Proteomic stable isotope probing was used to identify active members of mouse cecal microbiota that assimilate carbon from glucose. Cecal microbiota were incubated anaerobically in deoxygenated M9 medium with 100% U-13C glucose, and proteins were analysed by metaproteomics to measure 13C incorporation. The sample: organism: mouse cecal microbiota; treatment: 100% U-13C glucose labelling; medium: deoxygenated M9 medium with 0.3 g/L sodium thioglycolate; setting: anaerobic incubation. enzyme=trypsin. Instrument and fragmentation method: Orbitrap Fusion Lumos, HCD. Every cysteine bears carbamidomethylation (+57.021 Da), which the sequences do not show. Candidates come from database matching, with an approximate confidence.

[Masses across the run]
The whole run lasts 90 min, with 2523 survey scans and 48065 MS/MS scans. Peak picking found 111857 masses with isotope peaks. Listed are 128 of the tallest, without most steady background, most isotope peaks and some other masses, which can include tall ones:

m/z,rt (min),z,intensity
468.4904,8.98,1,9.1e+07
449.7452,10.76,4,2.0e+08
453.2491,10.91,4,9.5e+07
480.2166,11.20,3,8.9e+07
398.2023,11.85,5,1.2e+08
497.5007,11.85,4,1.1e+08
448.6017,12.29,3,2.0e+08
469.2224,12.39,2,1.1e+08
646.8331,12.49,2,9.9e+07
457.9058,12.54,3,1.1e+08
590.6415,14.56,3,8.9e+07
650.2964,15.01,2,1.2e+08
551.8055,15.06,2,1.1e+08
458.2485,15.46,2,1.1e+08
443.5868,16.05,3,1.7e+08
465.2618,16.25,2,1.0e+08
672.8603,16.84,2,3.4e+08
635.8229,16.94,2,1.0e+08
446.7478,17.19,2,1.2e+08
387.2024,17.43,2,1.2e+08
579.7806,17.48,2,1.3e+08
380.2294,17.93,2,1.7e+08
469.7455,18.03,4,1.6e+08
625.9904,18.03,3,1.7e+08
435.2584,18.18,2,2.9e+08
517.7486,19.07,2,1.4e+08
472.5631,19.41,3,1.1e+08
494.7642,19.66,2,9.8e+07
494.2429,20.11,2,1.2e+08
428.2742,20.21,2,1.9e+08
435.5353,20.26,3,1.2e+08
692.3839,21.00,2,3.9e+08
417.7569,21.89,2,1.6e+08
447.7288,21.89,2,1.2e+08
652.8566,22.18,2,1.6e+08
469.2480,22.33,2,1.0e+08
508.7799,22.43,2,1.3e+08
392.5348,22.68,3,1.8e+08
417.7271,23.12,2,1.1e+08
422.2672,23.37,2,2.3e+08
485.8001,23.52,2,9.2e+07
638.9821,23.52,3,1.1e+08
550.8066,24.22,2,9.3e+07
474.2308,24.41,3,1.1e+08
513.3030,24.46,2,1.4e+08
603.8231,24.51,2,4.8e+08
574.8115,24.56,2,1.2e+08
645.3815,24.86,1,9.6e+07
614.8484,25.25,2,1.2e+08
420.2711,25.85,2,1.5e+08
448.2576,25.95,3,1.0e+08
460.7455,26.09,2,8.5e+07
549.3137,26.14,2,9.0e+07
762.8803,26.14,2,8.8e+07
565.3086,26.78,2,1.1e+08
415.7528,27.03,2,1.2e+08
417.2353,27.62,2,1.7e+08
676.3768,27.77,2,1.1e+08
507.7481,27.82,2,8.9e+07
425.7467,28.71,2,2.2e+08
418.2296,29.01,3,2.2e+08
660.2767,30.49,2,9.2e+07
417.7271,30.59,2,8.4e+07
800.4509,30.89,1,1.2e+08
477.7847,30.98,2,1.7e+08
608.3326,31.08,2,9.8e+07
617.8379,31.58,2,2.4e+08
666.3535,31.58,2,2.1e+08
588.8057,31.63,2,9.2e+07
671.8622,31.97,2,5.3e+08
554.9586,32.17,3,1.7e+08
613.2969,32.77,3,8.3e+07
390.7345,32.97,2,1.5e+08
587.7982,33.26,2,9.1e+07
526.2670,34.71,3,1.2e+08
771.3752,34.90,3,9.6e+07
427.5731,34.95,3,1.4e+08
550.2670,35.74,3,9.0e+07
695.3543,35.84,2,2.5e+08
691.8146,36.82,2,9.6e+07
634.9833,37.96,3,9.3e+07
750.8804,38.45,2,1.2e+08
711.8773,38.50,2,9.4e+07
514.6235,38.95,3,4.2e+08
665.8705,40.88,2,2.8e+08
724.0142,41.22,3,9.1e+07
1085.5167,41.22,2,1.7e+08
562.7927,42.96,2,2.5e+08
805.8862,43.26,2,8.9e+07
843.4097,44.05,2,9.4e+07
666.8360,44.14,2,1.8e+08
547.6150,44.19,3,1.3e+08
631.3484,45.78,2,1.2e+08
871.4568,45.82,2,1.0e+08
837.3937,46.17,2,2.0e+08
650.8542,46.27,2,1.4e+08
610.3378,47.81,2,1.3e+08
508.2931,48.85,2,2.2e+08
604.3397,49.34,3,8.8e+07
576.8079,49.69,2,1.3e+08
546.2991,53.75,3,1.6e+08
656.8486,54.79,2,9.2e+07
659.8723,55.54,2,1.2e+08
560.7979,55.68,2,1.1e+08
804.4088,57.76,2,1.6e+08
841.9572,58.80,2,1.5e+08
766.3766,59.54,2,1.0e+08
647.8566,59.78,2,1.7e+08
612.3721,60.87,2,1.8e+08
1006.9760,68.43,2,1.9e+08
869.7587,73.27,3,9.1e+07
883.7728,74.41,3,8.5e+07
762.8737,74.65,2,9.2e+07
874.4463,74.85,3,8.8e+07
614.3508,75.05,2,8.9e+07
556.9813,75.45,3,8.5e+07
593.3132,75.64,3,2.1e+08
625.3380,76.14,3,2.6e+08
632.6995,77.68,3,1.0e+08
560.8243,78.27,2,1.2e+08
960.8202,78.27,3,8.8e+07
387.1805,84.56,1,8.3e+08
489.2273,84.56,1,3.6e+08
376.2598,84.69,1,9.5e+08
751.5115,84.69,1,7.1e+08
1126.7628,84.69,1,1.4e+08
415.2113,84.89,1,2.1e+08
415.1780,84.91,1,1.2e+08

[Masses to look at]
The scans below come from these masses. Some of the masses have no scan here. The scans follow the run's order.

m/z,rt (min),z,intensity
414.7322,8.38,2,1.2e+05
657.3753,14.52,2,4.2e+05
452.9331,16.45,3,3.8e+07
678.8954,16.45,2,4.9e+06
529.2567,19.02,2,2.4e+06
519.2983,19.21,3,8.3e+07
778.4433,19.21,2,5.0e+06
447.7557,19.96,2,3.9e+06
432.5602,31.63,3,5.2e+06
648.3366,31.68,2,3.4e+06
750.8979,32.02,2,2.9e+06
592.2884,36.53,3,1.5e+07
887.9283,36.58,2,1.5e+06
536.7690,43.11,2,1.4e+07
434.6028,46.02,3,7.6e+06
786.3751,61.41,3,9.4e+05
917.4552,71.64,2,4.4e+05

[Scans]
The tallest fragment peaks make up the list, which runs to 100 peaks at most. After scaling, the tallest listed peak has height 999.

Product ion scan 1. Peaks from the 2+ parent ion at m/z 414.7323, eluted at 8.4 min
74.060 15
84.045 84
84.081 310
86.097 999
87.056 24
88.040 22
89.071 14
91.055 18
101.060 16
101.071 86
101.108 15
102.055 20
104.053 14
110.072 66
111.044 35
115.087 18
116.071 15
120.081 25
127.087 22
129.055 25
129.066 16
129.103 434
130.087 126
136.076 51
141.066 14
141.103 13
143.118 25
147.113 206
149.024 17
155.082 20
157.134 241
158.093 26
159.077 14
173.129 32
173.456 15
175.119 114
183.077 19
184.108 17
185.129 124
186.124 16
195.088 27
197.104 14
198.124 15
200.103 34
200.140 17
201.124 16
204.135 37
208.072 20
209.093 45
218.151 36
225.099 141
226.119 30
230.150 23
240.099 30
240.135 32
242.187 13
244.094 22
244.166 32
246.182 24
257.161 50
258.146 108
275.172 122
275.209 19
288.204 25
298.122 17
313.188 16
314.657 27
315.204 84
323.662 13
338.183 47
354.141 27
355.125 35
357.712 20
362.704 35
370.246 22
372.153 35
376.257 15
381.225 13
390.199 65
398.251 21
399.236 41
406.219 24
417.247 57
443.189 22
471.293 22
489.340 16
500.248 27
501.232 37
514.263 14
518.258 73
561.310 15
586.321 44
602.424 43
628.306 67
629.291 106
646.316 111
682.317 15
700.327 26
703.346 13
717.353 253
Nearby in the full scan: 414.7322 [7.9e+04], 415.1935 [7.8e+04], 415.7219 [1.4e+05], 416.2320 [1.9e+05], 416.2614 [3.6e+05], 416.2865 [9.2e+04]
Sequences that fit: unknown

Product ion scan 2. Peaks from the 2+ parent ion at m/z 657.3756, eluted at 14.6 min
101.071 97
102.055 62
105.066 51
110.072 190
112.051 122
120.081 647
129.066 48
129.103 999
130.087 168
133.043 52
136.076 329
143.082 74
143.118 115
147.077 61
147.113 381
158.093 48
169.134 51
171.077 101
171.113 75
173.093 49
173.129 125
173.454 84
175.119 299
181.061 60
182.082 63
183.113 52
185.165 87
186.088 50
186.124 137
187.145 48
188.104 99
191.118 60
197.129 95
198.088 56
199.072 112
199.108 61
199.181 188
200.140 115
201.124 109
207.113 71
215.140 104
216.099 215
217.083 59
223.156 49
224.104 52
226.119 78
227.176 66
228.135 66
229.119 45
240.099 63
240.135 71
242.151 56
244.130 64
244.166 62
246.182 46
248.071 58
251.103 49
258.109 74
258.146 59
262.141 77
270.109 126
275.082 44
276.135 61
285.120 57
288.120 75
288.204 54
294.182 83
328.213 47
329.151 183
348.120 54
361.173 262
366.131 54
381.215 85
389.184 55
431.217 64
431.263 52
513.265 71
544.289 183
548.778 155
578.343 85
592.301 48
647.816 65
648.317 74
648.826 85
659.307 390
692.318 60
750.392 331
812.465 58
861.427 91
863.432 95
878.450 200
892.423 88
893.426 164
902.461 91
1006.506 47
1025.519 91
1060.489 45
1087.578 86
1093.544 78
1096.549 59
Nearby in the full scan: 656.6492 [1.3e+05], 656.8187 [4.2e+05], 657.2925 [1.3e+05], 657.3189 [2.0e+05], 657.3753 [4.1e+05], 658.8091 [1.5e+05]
Sequences that fit: unknown

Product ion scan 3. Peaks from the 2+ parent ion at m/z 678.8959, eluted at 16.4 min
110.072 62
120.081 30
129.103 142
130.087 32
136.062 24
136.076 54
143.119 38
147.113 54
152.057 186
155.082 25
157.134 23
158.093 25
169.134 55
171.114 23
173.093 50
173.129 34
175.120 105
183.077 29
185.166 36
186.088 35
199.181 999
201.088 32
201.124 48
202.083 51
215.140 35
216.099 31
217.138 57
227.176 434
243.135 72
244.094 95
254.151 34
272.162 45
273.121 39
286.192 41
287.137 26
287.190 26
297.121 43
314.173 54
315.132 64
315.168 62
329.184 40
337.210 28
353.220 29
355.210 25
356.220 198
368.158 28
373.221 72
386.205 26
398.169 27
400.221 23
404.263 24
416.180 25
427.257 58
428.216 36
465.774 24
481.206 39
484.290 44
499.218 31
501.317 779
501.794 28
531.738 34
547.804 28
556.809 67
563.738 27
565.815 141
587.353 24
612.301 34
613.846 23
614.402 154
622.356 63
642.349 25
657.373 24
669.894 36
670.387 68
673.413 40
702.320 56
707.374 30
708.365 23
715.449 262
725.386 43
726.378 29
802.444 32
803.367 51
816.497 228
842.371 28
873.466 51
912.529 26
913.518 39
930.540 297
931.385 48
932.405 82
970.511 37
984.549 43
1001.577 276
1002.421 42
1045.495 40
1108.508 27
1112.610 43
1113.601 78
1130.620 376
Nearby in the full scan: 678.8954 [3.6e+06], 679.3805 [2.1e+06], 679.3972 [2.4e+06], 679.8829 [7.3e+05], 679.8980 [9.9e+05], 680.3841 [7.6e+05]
Sequences that fit:
1. LIEANTTIPTRK	firm, 99%
Fragment annotation: y(1) = 147.113; y(3) = 404.263; y(4) = 501.317; y(5) = 614.402; y(6) = 715.449; y(7) = 816.497; y(8) = 930.540; y(8)++ = 465.774; y(9) = 1001.577; y(10) = 1130.620; y(10)++ = 565.815; y(11)++ = 622.356; b(2) = 227.176; b(3) = 356.220; b(4) = 427.257; b(6) = 642.349; y(1)-H2O = 129.103; y(1)-NH3 = 130.087; y(2)-NH3 = 286.192; y(4)-NH3 = 484.290; y(8)-H2O = 912.529; y(8)-NH3 = 913.518; y(9)-NH3 = 984.549; y(10)-H2O = 1112.610; y(10)-NH3 = 1113.601; y(10)-H2O++ = 556.809; y(11)-NH3++ = 613.846; b(7)-H2O = 725.386; a(2) = 199.181; prec-H2O++ = 669.894; prec-NH3++ = 670.387; internal-AN-CO = 158.093; internal-EA-CO = 173.093; internal-EA-H2O = 183.077; internal-AN = 186.088; internal-EA = 201.088; internal-TI = 215.140; internal-NT = 216.099; internal-IE = 243.135; internal-ANT = 287.137; internal-EAN-H2O = 297.121; internal-IEA = 314.173; internal-EAN = 315.132; internal-PTR = 355.210; internal-EANT = 416.180; internal-IEAN = 428.216

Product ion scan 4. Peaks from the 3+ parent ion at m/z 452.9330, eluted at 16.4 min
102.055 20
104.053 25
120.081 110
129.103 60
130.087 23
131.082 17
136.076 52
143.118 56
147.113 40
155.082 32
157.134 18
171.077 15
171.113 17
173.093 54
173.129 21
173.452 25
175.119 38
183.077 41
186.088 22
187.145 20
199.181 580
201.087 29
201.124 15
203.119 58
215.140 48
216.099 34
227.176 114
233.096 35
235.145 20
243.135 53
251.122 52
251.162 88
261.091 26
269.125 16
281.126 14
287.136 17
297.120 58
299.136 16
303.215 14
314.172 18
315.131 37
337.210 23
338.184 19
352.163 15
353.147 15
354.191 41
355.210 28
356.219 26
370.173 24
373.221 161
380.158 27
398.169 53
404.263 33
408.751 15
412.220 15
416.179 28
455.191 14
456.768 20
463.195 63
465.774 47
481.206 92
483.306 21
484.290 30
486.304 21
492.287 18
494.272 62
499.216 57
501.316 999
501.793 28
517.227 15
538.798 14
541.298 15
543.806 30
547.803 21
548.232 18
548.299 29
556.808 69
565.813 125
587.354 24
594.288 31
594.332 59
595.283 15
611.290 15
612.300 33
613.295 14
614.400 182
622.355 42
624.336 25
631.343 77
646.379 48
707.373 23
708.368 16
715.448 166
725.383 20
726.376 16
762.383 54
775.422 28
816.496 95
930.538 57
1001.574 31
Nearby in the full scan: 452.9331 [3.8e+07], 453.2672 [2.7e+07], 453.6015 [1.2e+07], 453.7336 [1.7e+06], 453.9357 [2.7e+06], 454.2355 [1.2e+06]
The same neutral mass as scan 3, at another charge and at about the same time. Shared peaks include scan 3's y(5), y(6), y(7), y(8), y(8)++, y(9), y(10)++ and y(11)++.
Sequences that fit:
1. LIEANTTIPTRK	firm, 99%
Fragment annotation: y(1) = 147.113; y(2) = 303.215; y(3) = 404.263; y(4) = 501.316; y(4)++ = 251.162; y(5) = 614.400; y(6) = 715.448; y(7) = 816.496; y(7)++ = 408.751; y(8) = 930.538; y(8)++ = 465.774; y(9) = 1001.574; y(10)++ = 565.813; y(11)++ = 622.355; b(2) = 227.176; b(3) = 356.219; b(5) = 541.298; y(1)-H2O = 129.103; y(1)-NH3 = 130.087; y(4)-H2O = 483.306; y(4)-NH3 = 484.290; y(8)-H2O++ = 456.768; y(9)-H2O++ = 492.287; y(10)-H2O++ = 556.808; b(6)-H2O = 624.336; b(7)-H2O = 725.383; b(7)-NH3 = 726.376; a(2) = 199.181; internal-EA-CO = 173.093; internal-EA-H2O = 183.077; internal-AN = 186.088; internal-TI-CO = 187.145; internal-EA = 201.087; internal-TI = 215.140; internal-NT = 216.099; internal-IE = 243.135; internal-ANT-H2O = 269.125; internal-ANT = 287.136; internal-EAN-H2O = 297.120; internal-IEA = 314.172; internal-EAN = 315.131; internal-PTR = 355.210; internal-EANT = 416.179; E immonium = 102.055

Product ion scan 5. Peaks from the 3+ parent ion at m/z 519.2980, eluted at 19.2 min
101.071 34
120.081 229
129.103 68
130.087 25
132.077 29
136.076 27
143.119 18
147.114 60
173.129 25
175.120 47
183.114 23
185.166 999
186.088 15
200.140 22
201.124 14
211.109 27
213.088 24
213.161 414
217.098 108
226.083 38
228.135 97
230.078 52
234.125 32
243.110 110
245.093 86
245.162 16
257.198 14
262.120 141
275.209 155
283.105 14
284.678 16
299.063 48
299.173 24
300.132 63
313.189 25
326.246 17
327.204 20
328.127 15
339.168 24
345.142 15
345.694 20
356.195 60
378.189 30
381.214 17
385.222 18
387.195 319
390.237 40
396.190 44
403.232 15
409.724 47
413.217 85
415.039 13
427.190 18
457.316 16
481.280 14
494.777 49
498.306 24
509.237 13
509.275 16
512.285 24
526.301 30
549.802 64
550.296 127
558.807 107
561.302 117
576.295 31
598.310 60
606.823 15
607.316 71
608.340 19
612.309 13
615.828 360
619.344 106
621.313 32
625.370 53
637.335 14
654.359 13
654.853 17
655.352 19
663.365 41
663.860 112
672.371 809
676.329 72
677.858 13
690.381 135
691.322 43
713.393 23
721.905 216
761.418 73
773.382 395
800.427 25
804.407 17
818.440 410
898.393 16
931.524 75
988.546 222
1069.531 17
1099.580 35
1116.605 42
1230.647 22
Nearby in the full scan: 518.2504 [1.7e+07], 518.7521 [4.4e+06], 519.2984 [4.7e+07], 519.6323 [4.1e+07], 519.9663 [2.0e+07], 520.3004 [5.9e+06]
Sequences that fit:
1. IVINQGLGAATQDKK	firm, 99%
Fragment annotation: y(1) = 147.114; y(2) = 275.209; y(3) = 390.237; y(5) = 619.344; y(6) = 690.381; y(6)++ = 345.694; y(7) = 761.418; y(7)++ = 381.214; y(8) = 818.440; y(8)++ = 409.724; y(9) = 931.524; y(10) = 988.546; y(10)++ = 494.777; y(11) = 1116.605; y(11)++ = 558.807; y(12) = 1230.647; y(12)++ = 615.828; y(13)++ = 672.371; y(14)++ = 721.905; b(2) = 213.161; b(3) = 326.246; b(6) = 625.370; y(1)-H2O = 129.103; y(1)-NH3 = 130.087; y(2)-H2O = 257.198; y(8)-H2O = 800.427; y(11)-NH3 = 1099.580; y(11)-H2O++ = 549.802; y(11)-NH3++ = 550.296; y(12)-H2O++ = 606.823; y(12)-NH3++ = 607.316; y(13)-H2O++ = 663.365; y(13)-NH3++ = 663.860; y(14)-NH3++ = 713.393; b(6)-NH3 = 608.340; a(2) = 185.166; internal-QG = 186.088; internal-IN-CO = 200.140; internal-IN = 228.135; internal-NQ = 243.110; internal-QGL = 299.173; internal-NQG = 300.132; internal-LGAA = 313.189; internal-VIN = 327.204; internal-TQD = 345.142; internal-INQ = 356.195; internal-INQG = 413.217; Q immonium = 101.071
Probably mixed in: FNPDGTLDR/2 at m/z 517.75, with y(1) = 175.120; b(2) = 262.120; y(3) = 403.232; y(5) = 561.302; y(6) = 676.329; y(7) = 773.382

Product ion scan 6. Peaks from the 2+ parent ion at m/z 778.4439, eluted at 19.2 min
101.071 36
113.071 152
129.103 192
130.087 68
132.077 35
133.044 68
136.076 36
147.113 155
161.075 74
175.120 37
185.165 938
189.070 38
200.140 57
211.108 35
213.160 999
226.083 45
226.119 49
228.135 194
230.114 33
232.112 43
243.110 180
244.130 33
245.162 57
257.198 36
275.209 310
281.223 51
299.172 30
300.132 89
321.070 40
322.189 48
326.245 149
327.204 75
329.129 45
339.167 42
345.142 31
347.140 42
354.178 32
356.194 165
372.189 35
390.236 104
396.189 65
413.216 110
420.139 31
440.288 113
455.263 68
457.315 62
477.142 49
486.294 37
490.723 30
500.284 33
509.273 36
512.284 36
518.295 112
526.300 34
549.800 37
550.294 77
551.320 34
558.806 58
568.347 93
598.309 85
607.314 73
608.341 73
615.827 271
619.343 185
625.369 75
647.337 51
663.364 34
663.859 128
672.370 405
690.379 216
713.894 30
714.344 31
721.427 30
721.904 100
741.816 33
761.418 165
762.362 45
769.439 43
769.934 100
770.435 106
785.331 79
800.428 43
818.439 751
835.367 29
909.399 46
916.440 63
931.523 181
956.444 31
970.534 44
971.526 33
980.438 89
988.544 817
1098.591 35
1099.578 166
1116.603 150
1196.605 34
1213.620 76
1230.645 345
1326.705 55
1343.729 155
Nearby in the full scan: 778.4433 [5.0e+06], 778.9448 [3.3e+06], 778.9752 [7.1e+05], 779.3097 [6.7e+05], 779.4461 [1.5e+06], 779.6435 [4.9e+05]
Same neutral mass as scan 5, at another charge and at about the same time. Shared peaks include that scan's y(9), y(10), y(11), y(11)++, y(12), y(12)++, y(13)++ and y(14)++.
Sequences that fit:
1. IVINQGLGAATQDKK	firm, 99%
Fragment annotation: y(1) = 147.113; y(2) = 275.209; y(3) = 390.236; y(4) = 518.295; y(5) = 619.343; y(6) = 690.379; y(7) = 761.418; y(8) = 818.439; y(9) = 931.523; y(10) = 988.544; y(11) = 1116.603; y(11)++ = 558.806; y(12) = 1230.645; y(12)++ = 615.827; y(13) = 1343.729; y(13)++ = 672.370; y(14)++ = 721.904; b(2) = 213.160; b(3) = 326.245; b(4) = 440.288; b(5) = 568.347; b(6) = 625.369; y(1)-H2O = 129.103; y(1)-NH3 = 130.087; y(2)-H2O = 257.198; y(4)-H2O = 500.284; y(8)-H2O = 800.428; y(10)-H2O = 970.534; y(10)-NH3 = 971.526; y(11)-H2O = 1098.591; y(11)-NH3 = 1099.578; y(11)-H2O++ = 549.800; y(11)-NH3++ = 550.294; y(12)-NH3 = 1213.620; y(12)-NH3++ = 607.314; y(13)-NH3 = 1326.705; y(13)-H2O++ = 663.364; y(13)-NH3++ = 663.859; b(5)-NH3 = 551.320; b(6)-NH3 = 608.341; b(7)-NH3 = 721.427; a(2) = 185.165; prec-H2O++ = 769.439; prec-NH3++ = 769.934; internal-IN-CO = 200.140; internal-IN = 228.135; internal-TQ = 230.114; internal-NQ = 243.110; internal-DK = 244.130; internal-QGL = 299.172; internal-NQG = 300.132; internal-VIN = 327.204; internal-TQD = 345.142; internal-INQ = 356.194; internal-QDK = 372.189; internal-INQG = 413.216; internal-VINQ = 455.263; Q immonium = 101.071; prec-NH3++ 13C = 770.435

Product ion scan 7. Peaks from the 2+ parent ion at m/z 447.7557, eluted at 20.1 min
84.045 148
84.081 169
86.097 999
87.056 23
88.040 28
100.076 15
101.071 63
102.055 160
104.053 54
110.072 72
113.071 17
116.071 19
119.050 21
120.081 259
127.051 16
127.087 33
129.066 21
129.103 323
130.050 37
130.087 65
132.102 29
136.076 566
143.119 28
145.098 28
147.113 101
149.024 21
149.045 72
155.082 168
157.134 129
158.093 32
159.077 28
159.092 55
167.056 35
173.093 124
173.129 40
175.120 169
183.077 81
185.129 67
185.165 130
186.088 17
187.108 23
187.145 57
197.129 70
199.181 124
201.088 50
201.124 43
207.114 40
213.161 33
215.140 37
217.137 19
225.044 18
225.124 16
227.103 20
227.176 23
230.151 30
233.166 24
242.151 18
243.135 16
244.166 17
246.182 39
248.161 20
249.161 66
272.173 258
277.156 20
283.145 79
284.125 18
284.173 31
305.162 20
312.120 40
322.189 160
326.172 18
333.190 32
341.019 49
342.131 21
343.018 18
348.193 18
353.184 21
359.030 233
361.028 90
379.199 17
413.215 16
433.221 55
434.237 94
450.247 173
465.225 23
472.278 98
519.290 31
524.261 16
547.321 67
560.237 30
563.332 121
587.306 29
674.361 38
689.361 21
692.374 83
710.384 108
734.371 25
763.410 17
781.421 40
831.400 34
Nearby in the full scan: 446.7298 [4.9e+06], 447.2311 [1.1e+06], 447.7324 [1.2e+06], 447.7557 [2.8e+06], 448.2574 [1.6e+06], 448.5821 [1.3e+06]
Sequences that fit:
1. LAYLTGTR	firm, 99%
Fragment annotation: y(1) = 175.120; y(3) = 333.190; y(4) = 434.237; y(5) = 547.321; y(6) = 710.384; y(7) = 781.421; b(2) = 185.129; b(3) = 348.193; y(1)-NH3 = 158.093; y(6)-H2O = 692.374; y(7)-H2O = 763.410; a(2) = 157.134; L/I immonium = 86.097; Y immonium = 136.076

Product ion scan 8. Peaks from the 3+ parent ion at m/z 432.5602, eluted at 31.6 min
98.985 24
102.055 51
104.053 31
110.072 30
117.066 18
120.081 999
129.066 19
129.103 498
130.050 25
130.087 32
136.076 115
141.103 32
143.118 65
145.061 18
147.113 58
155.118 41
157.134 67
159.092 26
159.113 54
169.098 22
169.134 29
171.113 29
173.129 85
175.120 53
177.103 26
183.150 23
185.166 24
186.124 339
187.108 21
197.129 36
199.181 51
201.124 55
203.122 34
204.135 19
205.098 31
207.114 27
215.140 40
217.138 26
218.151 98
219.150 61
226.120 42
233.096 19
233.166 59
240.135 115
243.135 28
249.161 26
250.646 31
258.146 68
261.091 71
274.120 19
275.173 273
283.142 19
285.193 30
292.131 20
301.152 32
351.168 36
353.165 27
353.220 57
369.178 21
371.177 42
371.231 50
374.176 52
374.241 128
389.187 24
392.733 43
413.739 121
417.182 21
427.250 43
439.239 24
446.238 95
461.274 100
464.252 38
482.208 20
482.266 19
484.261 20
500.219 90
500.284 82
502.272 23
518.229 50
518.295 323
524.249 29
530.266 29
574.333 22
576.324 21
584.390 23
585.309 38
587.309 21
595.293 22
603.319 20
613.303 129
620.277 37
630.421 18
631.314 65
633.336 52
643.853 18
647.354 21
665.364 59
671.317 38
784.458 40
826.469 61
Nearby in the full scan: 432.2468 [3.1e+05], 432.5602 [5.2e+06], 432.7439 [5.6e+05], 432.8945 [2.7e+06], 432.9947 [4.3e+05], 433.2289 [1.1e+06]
Sequences that fit:
1. EKMELFGSVGKA	firm, 99%
Fragment annotation: y(2) = 218.151; y(3) = 275.173; y(4) = 374.241; y(5) = 461.274; y(6) = 518.295; y(7) = 665.364; b(2) = 258.146; b(3) = 389.187; b(4) = 518.229; b(5) = 631.314; y(2)-NH3 = 201.124; y(6)-H2O = 500.284; y(6)-H2O++ = 250.646; y(7)-H2O = 647.354; b(2)-H2O = 240.135; b(3)-H2O = 371.177; b(4)-H2O = 500.219; b(5)-H2O = 613.303; a(1) = 102.055; a(5) = 603.319; internal-GS-CO = 117.066; internal-GS = 145.061; internal-SV-CO = 159.113; internal-SV-H2O = 169.098; internal-FG-CO = 177.103; internal-GK = 186.124; internal-SV = 187.108; internal-FG = 205.098; internal-EL-CO = 215.140; internal-ME-CO = 233.096; internal-EL = 243.135; internal-ME = 261.091; internal-FGS-H2O = 274.120; internal-VGK = 285.193; internal-FGS = 292.131; internal-GSVG = 301.152; internal-MEL = 374.176; internal-KMEL = 502.272; M immonium = 104.053; F immonium = 120.081

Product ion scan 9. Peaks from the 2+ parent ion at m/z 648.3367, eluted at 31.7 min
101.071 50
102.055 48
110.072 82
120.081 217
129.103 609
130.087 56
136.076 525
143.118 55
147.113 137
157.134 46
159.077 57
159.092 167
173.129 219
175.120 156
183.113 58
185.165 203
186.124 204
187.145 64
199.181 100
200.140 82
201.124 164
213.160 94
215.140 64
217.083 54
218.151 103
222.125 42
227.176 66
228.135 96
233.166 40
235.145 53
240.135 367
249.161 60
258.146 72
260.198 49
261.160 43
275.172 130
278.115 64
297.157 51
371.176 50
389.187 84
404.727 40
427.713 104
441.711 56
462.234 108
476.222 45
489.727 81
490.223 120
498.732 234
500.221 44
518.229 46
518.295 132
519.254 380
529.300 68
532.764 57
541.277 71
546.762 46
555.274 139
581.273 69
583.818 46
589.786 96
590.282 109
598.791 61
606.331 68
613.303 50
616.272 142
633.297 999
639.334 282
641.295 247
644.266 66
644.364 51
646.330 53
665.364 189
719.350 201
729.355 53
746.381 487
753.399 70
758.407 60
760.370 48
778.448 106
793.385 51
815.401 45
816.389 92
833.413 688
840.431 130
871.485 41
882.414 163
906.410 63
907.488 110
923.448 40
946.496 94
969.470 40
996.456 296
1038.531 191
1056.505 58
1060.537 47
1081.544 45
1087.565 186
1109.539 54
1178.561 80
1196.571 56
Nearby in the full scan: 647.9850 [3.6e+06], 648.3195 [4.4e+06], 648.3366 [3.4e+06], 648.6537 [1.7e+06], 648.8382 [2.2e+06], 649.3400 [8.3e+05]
The same neutral mass as scan 8, at another charge and at about the same time. Recurring here: that scan's b(2), b(3), b(4), y(2), y(3), y(6) and y(7).
Sequences that fit:
1. EKMELFGSVGKA	firm, 99%
Fragment annotation: y(2) = 218.151; y(3) = 275.172; y(6) = 518.295; y(7) = 665.364; y(8) = 778.448; y(9) = 907.488; y(10) = 1038.531; y(11)++ = 583.818; b(2) = 258.146; b(3) = 389.187; b(4) = 518.229; y(2)-H2O = 200.140; y(2)-NH3 = 201.124; b(2)-H2O = 240.135; b(3)-H2O = 371.176; b(4)-H2O = 500.221; b(5)-H2O = 613.303; b(6)-H2O = 760.370; a(1) = 102.055; prec-H2O++ = 639.334; F immonium = 120.081
Probably mixed in: TGFRQEYNLSINGGTER/3 at m/z 647.99, with b(2) = 159.077; y(1) = 175.120; y(4) = 462.234; y(5) = 519.254; y(6) = 633.297; b(6) = 719.350; y(7) = 746.381; y(8) = 833.413; b(7) = 882.414; y(9) = 946.496; b(8) = 996.456; y(10) = 1060.537; b(9) = 1109.539; b(10) = 1196.571

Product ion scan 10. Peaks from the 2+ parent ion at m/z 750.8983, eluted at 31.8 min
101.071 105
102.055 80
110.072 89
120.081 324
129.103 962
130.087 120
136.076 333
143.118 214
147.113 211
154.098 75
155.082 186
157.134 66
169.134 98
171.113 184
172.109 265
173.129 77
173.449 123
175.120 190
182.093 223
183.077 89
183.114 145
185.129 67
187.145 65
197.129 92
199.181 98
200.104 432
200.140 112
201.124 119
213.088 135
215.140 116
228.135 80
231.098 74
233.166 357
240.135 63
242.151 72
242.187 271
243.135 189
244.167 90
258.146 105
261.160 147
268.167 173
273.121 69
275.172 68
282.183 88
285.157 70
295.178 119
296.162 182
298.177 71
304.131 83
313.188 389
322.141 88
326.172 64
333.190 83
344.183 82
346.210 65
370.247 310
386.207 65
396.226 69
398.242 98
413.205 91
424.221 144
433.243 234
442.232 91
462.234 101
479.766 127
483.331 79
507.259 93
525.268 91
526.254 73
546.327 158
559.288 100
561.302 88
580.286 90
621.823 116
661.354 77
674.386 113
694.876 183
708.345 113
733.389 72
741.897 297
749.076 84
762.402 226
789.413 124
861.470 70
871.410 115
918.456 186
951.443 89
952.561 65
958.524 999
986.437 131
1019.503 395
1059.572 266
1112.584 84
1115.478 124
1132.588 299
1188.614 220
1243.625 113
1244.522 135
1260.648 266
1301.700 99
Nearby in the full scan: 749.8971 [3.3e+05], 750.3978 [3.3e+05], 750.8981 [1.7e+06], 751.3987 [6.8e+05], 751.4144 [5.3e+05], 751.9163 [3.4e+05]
Sequences that fit:
1. QAIETPVTDISAQK	firm, 99%
Fragment annotation: y(1) = 147.113; y(2) = 275.172; y(3) = 346.210; y(4) = 433.243; y(5) = 546.327; y(6) = 661.354; y(7) = 762.402; y(8) = 861.470; y(9) = 958.524; y(9)++ = 479.766; y(10) = 1059.572; y(11) = 1188.614; y(12) = 1301.700; b(2) = 200.104; b(3) = 313.188; b(4) = 442.232; y(1)-H2O = 129.103; y(1)-NH3 = 130.087; y(2)-NH3 = 258.146; b(2)-H2O = 182.093; b(2)-NH3 = 183.077; b(3)-H2O = 295.178; b(3)-NH3 = 296.162; b(4)-H2O = 424.221; b(5)-H2O = 525.268; b(5)-NH3 = 526.254; a(1) = 101.071; a(2) = 172.109; prec-H2O++ = 741.897; internal-TPV = 298.177; internal-IET-H2O = 326.172; internal-IET = 344.183; internal-PVTD = 413.205; E immonium = 102.055

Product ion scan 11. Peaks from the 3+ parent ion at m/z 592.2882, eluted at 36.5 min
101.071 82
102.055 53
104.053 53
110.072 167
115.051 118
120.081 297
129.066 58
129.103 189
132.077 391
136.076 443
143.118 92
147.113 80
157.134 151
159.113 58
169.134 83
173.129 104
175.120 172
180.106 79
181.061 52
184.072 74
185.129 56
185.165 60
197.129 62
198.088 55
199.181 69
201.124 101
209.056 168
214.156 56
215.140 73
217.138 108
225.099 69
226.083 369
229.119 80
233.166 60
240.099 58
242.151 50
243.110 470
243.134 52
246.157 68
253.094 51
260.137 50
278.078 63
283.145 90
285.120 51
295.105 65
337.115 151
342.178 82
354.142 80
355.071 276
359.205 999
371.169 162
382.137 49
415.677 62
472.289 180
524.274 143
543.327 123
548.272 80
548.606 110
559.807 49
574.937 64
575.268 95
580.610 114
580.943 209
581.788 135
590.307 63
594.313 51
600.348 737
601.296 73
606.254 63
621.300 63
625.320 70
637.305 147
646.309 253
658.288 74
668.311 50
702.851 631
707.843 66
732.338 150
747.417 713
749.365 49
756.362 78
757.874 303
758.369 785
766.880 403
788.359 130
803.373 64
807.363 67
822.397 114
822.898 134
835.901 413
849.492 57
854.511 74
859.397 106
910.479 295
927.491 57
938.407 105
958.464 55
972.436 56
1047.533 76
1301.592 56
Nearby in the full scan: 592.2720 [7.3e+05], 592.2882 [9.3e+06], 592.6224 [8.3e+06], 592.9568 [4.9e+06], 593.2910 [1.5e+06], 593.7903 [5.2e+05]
Sequences that fit:
1. NQQLEDHYFGAIPSR	firm, 99%
Fragment annotation: y(1) = 175.120; y(3) = 359.205; y(3)++ = 180.106; y(4) = 472.289; y(5) = 543.327; y(6) = 600.348; y(7) = 747.417; y(8) = 910.479; y(9) = 1047.533; y(9)++ = 524.274; y(10)++ = 581.788; y(11)++ = 646.309; y(12)++ = 702.851; y(13)++ = 766.880; b(2) = 243.110; b(3) = 371.169; y(3)-NH3 = 342.178; y(11)-H2O++ = 637.305; y(13)-H2O++ = 757.874; y(13)-NH3++ = 758.369; y(14)-NH3++ = 822.397; b(2)-H2O = 225.099; b(2)-NH3 = 226.083; b(3)-NH3 = 354.142; internal-GA = 129.066; internal-AI-CO = 157.134; internal-AI = 185.129; internal-QL-CO = 214.156; internal-LE-CO = 215.140; internal-QL = 242.151; internal-LE = 243.134; internal-DH = 253.094; internal-EDH = 382.137; Q immonium = 101.071; E immonium = 102.055; H immonium = 110.072; F immonium = 120.081; Y immonium = 136.076; y(14)-NH3++ 13C = 822.898
Probably mixed in: IRDTDMASEMVEYSK/3 at m/z 592.27, with y(1) = 147.113; b(5) = 601.296; y(5) = 625.320; b(6) = 732.338; y(6) = 756.362; b(7) = 803.373; y(8) = 972.436

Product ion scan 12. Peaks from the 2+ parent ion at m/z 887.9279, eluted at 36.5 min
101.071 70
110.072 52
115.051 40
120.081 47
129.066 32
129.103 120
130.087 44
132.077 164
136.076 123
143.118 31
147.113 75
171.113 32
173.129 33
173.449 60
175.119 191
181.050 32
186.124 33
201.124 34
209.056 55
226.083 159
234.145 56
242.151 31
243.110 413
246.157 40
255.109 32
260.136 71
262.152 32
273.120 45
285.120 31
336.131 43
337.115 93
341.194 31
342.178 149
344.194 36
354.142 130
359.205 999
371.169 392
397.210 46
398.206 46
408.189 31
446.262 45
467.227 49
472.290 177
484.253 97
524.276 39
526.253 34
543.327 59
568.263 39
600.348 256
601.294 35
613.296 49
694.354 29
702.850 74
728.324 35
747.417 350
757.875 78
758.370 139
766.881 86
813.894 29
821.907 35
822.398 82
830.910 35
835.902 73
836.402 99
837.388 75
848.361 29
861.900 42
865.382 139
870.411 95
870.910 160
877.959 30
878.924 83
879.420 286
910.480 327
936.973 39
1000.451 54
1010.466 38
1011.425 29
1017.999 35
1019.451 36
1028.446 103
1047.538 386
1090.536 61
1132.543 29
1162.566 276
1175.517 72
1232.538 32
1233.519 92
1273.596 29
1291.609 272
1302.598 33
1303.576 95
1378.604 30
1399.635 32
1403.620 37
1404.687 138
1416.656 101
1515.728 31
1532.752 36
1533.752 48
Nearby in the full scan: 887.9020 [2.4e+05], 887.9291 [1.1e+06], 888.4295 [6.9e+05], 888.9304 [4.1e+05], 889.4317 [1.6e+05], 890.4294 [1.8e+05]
The same neutral mass as scan 11, in a different charge state and at about the same time. Recurring here: scan 11's y(5), y(6), y(7), y(8), y(9), y(9)++, y(12)++ and y(13)++.
Sequences that fit:
1. NQQLEDHYFGAIPSR	firm, 99%
Fragment annotation: y(1) = 175.119; y(2) = 262.152; y(3) = 359.205; y(4) = 472.290; y(5) = 543.327; y(6) = 600.348; y(7) = 747.417; y(8) = 910.480; y(9) = 1047.538; y(9)++ = 524.276; y(10) = 1162.566; y(11) = 1291.609; y(12) = 1404.687; y(12)++ = 702.850; y(13) = 1532.752; y(13)++ = 766.881; y(14)++ = 830.910; b(2) = 243.110; b(3) = 371.169; b(4) = 484.253; b(5) = 613.296; b(6) = 728.324; b(7) = 865.382; b(8) = 1028.446; b(9) = 1175.517; b(10) = 1232.538; b(11) = 1303.576; b(12) = 1416.656; y(3)-H2O = 341.194; y(3)-NH3 = 342.178; y(11)-H2O = 1273.596; y(13)-NH3 = 1515.728; y(13)-H2O++ = 757.875; y(13)-NH3++ = 758.370; y(14)-H2O++ = 821.907; y(14)-NH3++ = 822.398; b(2)-NH3 = 226.083; b(3)-NH3 = 354.142; b(4)-NH3 = 467.227; b(7)-NH3 = 848.361; b(8)-NH3 = 1011.425; b(12)-NH3 = 1399.635; a(7) = 837.388; a(8) = 1000.451; prec-H2O++ = 878.924; prec-NH3++ = 879.420; internal-GA = 129.066; internal-QL = 242.151; Q immonium = 101.071; H immonium = 110.072; F immonium = 120.081; Y immonium = 136.076; y(13) 13C = 1533.752

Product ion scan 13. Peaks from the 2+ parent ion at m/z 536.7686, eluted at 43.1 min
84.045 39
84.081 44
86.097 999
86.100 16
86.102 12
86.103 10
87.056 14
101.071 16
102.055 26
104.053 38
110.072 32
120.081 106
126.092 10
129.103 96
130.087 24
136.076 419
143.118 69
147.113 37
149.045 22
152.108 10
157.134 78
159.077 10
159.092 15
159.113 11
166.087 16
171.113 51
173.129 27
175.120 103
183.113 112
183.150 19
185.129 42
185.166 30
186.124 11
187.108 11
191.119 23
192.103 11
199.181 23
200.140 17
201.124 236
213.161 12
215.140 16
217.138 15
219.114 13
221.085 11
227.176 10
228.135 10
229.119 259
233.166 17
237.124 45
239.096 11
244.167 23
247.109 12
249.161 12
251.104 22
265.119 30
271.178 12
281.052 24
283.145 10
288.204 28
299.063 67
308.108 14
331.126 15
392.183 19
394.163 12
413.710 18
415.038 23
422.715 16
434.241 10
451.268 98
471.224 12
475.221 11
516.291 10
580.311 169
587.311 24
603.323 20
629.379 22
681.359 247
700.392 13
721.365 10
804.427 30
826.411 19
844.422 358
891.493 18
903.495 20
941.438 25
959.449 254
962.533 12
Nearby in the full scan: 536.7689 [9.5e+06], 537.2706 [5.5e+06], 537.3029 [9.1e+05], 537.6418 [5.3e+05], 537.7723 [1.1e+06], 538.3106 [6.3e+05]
Sequences that fit:
1. IDYTEYIR	firm, 99%
Fragment annotation: y(1) = 175.120; y(2) = 288.204; y(3) = 451.268; y(4) = 580.311; y(5) = 681.359; y(6) = 844.422; y(6)++ = 422.715; y(7) = 959.449; b(2) = 229.119; b(3) = 392.183; y(2)-NH3 = 271.178; y(3)-NH3 = 434.241; y(6)-H2O = 826.411; y(6)-H2O++ = 413.710; y(7)-H2O = 941.438; y(7)-H2O++ = 471.224; b(4)-H2O = 475.221; a(2) = 201.124; internal-YT-CO = 237.124; internal-YT-H2O = 247.109; internal-YT = 265.119; internal-YTE = 394.163; E-H2O immonium = 84.045; L/I immonium = 86.097; E immonium = 102.055; Y immonium = 136.076

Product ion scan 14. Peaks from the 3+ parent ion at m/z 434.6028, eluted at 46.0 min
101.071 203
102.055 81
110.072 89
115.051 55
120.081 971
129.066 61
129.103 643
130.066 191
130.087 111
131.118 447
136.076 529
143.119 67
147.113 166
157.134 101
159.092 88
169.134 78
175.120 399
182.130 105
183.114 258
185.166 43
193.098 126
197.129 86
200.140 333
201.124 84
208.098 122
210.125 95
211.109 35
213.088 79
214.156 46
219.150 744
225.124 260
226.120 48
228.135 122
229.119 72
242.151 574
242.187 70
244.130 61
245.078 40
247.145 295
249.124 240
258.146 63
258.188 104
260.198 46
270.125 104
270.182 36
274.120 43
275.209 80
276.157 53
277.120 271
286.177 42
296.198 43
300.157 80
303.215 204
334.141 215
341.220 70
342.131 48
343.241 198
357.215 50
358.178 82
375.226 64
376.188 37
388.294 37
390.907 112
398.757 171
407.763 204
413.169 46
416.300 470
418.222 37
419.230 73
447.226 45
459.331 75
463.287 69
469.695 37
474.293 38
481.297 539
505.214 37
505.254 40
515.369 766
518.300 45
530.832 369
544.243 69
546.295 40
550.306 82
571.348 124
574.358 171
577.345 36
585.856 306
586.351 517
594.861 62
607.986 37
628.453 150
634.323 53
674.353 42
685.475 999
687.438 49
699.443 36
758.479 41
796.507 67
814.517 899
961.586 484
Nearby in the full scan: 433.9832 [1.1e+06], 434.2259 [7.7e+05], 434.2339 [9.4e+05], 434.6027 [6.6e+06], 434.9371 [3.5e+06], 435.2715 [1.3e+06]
Sequences that fit:
1. IQVFEGLVIKR	fair, 75%
Fragment annotation: y(1) = 175.120; y(2) = 303.215; y(3) = 416.300; y(4) = 515.369; y(4)++ = 258.188; y(5) = 628.453; y(6) = 685.475; y(6)++ = 343.241; y(7) = 814.517; y(7)++ = 407.763; y(8) = 961.586; y(8)++ = 481.297; y(9)++ = 530.832; y(10)++ = 594.861; b(2) = 242.151; b(3) = 341.220; b(6) = 674.353; y(3)-NH3++ = 200.140; y(7)-H2O = 796.507; y(7)-H2O++ = 398.757; y(10)-H2O++ = 585.856; y(10)-NH3++ = 586.351; b(2)-NH3 = 225.124; a(2) = 214.156; internal-VF-CO = 219.150; internal-QV = 228.135; internal-IK = 242.187; internal-VF = 247.145; internal-FE-CO = 249.124; internal-GLV = 270.182; internal-FE = 277.120; internal-EGL = 300.157; internal-FEG = 334.141; internal-VFE-H2O = 358.178; internal-VFE = 376.188; internal-FEGL = 447.226; Q immonium = 101.071; E immonium = 102.055; F immonium = 120.081

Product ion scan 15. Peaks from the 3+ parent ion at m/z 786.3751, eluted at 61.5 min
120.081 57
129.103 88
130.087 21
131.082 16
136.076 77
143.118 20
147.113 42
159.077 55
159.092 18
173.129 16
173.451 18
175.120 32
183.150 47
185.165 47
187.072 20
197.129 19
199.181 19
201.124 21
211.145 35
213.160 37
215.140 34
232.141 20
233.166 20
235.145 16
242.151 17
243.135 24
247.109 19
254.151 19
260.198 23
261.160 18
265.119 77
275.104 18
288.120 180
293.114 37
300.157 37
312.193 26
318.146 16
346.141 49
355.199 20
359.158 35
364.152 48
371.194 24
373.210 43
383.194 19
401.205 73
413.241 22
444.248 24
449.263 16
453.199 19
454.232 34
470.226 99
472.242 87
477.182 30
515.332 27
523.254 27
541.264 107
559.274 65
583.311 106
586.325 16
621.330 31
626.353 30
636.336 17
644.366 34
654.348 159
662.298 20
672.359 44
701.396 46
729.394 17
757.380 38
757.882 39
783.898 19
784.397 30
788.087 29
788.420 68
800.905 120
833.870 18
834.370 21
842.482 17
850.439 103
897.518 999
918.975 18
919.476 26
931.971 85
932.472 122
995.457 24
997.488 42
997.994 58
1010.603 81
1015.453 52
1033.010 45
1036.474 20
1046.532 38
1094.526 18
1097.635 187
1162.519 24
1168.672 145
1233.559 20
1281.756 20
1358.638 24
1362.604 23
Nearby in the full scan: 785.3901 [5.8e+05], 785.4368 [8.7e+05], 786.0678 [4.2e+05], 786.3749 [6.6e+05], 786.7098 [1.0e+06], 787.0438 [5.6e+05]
Sequences that fit:
1. EYAMYVSGGGLSLGDRDYYLK	good, 90%
Fragment annotation: y(1) = 147.113; y(2) = 260.198; y(4) = 586.325; y(15)++ = 800.905; y(16)++ = 850.439; y(17)++ = 931.971; y(18)++ = 997.488; y(19)++ = 1033.010; b(2) = 293.114; b(3) = 364.152; y(1)-H2O = 129.103; y(1)-NH3 = 130.087; b(2)-H2O = 275.104; b(3)-H2O = 346.141; b(4)-H2O = 477.182; a(2) = 265.119; Y immonium = 136.076; y(17)++ 13C = 932.472; y(18)++ 13C = 997.994
Probably mixed in: TGEIASIPVGEGLLGR/2 at m/z 784.94, with b(2) = 159.077; y(1) = 175.120; y(2) = 232.141; b(3) = 288.120; b(4) = 401.205; b(5) = 472.242; y(5) = 515.332; b(6) = 559.274; b(7) = 672.359; y(7) = 701.396; y(9) = 897.518; y(10) = 1010.603; y(11) = 1097.635; y(12) = 1168.672; y(13) = 1281.756

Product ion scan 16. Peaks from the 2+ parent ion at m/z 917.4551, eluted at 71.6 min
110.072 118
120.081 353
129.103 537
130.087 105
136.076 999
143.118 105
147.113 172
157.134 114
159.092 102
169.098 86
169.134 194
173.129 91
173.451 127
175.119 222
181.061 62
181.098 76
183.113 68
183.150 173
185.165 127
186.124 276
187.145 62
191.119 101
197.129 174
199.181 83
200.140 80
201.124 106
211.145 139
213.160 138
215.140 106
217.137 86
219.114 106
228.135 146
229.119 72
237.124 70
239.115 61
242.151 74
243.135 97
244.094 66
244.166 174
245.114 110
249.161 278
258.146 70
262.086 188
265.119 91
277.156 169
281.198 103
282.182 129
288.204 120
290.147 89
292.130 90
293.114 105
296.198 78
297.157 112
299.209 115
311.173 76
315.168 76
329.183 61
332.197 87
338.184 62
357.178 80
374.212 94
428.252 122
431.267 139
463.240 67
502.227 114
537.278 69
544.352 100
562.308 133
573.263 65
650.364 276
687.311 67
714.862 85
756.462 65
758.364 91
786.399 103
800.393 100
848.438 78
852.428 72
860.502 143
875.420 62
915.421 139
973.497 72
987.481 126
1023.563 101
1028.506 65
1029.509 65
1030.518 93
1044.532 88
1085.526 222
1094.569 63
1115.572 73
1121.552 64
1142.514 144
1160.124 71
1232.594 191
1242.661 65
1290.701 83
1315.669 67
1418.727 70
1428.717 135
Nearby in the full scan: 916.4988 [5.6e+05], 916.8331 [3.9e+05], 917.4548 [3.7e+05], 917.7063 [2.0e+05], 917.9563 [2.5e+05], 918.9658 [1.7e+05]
Sequences that fit:
1. IYEPVFGLDLNAPDDR	firm, 99%
Fragment annotation: y(1) = 175.119; y(2) = 290.147; y(4) = 502.227; y(5) = 573.263; y(6) = 687.311; y(7) = 800.393; y(8) = 915.421; y(9) = 1028.506; y(10) = 1085.526; y(11) = 1232.594; y(13) = 1428.717; y(13)++ = 714.862; b(2) = 277.156; b(12)-NH3 = 1315.669; a(2) = 249.161; F immonium = 120.081; Y immonium = 136.076; y(9) 13C = 1029.509

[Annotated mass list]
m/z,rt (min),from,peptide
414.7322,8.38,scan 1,unlabelled
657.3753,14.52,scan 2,unlabelled
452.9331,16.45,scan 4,LIEANTTIPTRK
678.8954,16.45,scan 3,LIEANTTIPTRK
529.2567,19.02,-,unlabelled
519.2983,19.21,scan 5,IVINQGLGAATQDKK
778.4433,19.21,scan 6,IVINQGLGAATQDKK
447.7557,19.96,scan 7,LAYLTGTR
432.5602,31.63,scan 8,EKMELFGSVGKA
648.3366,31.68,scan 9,EKMELFGSVGKA
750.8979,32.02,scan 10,QAIETPVTDISAQK
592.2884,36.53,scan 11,NQQLEDHYFGAIPSR
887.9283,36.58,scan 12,NQQLEDHYFGAIPSR
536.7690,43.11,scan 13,IDYTEYIR
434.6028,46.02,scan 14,IQVFEGLVIKR (uncertain)
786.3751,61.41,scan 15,EYAMYVSGGGLSLGDRDYYLK
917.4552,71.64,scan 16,IYEPVFGLDLNAPDDR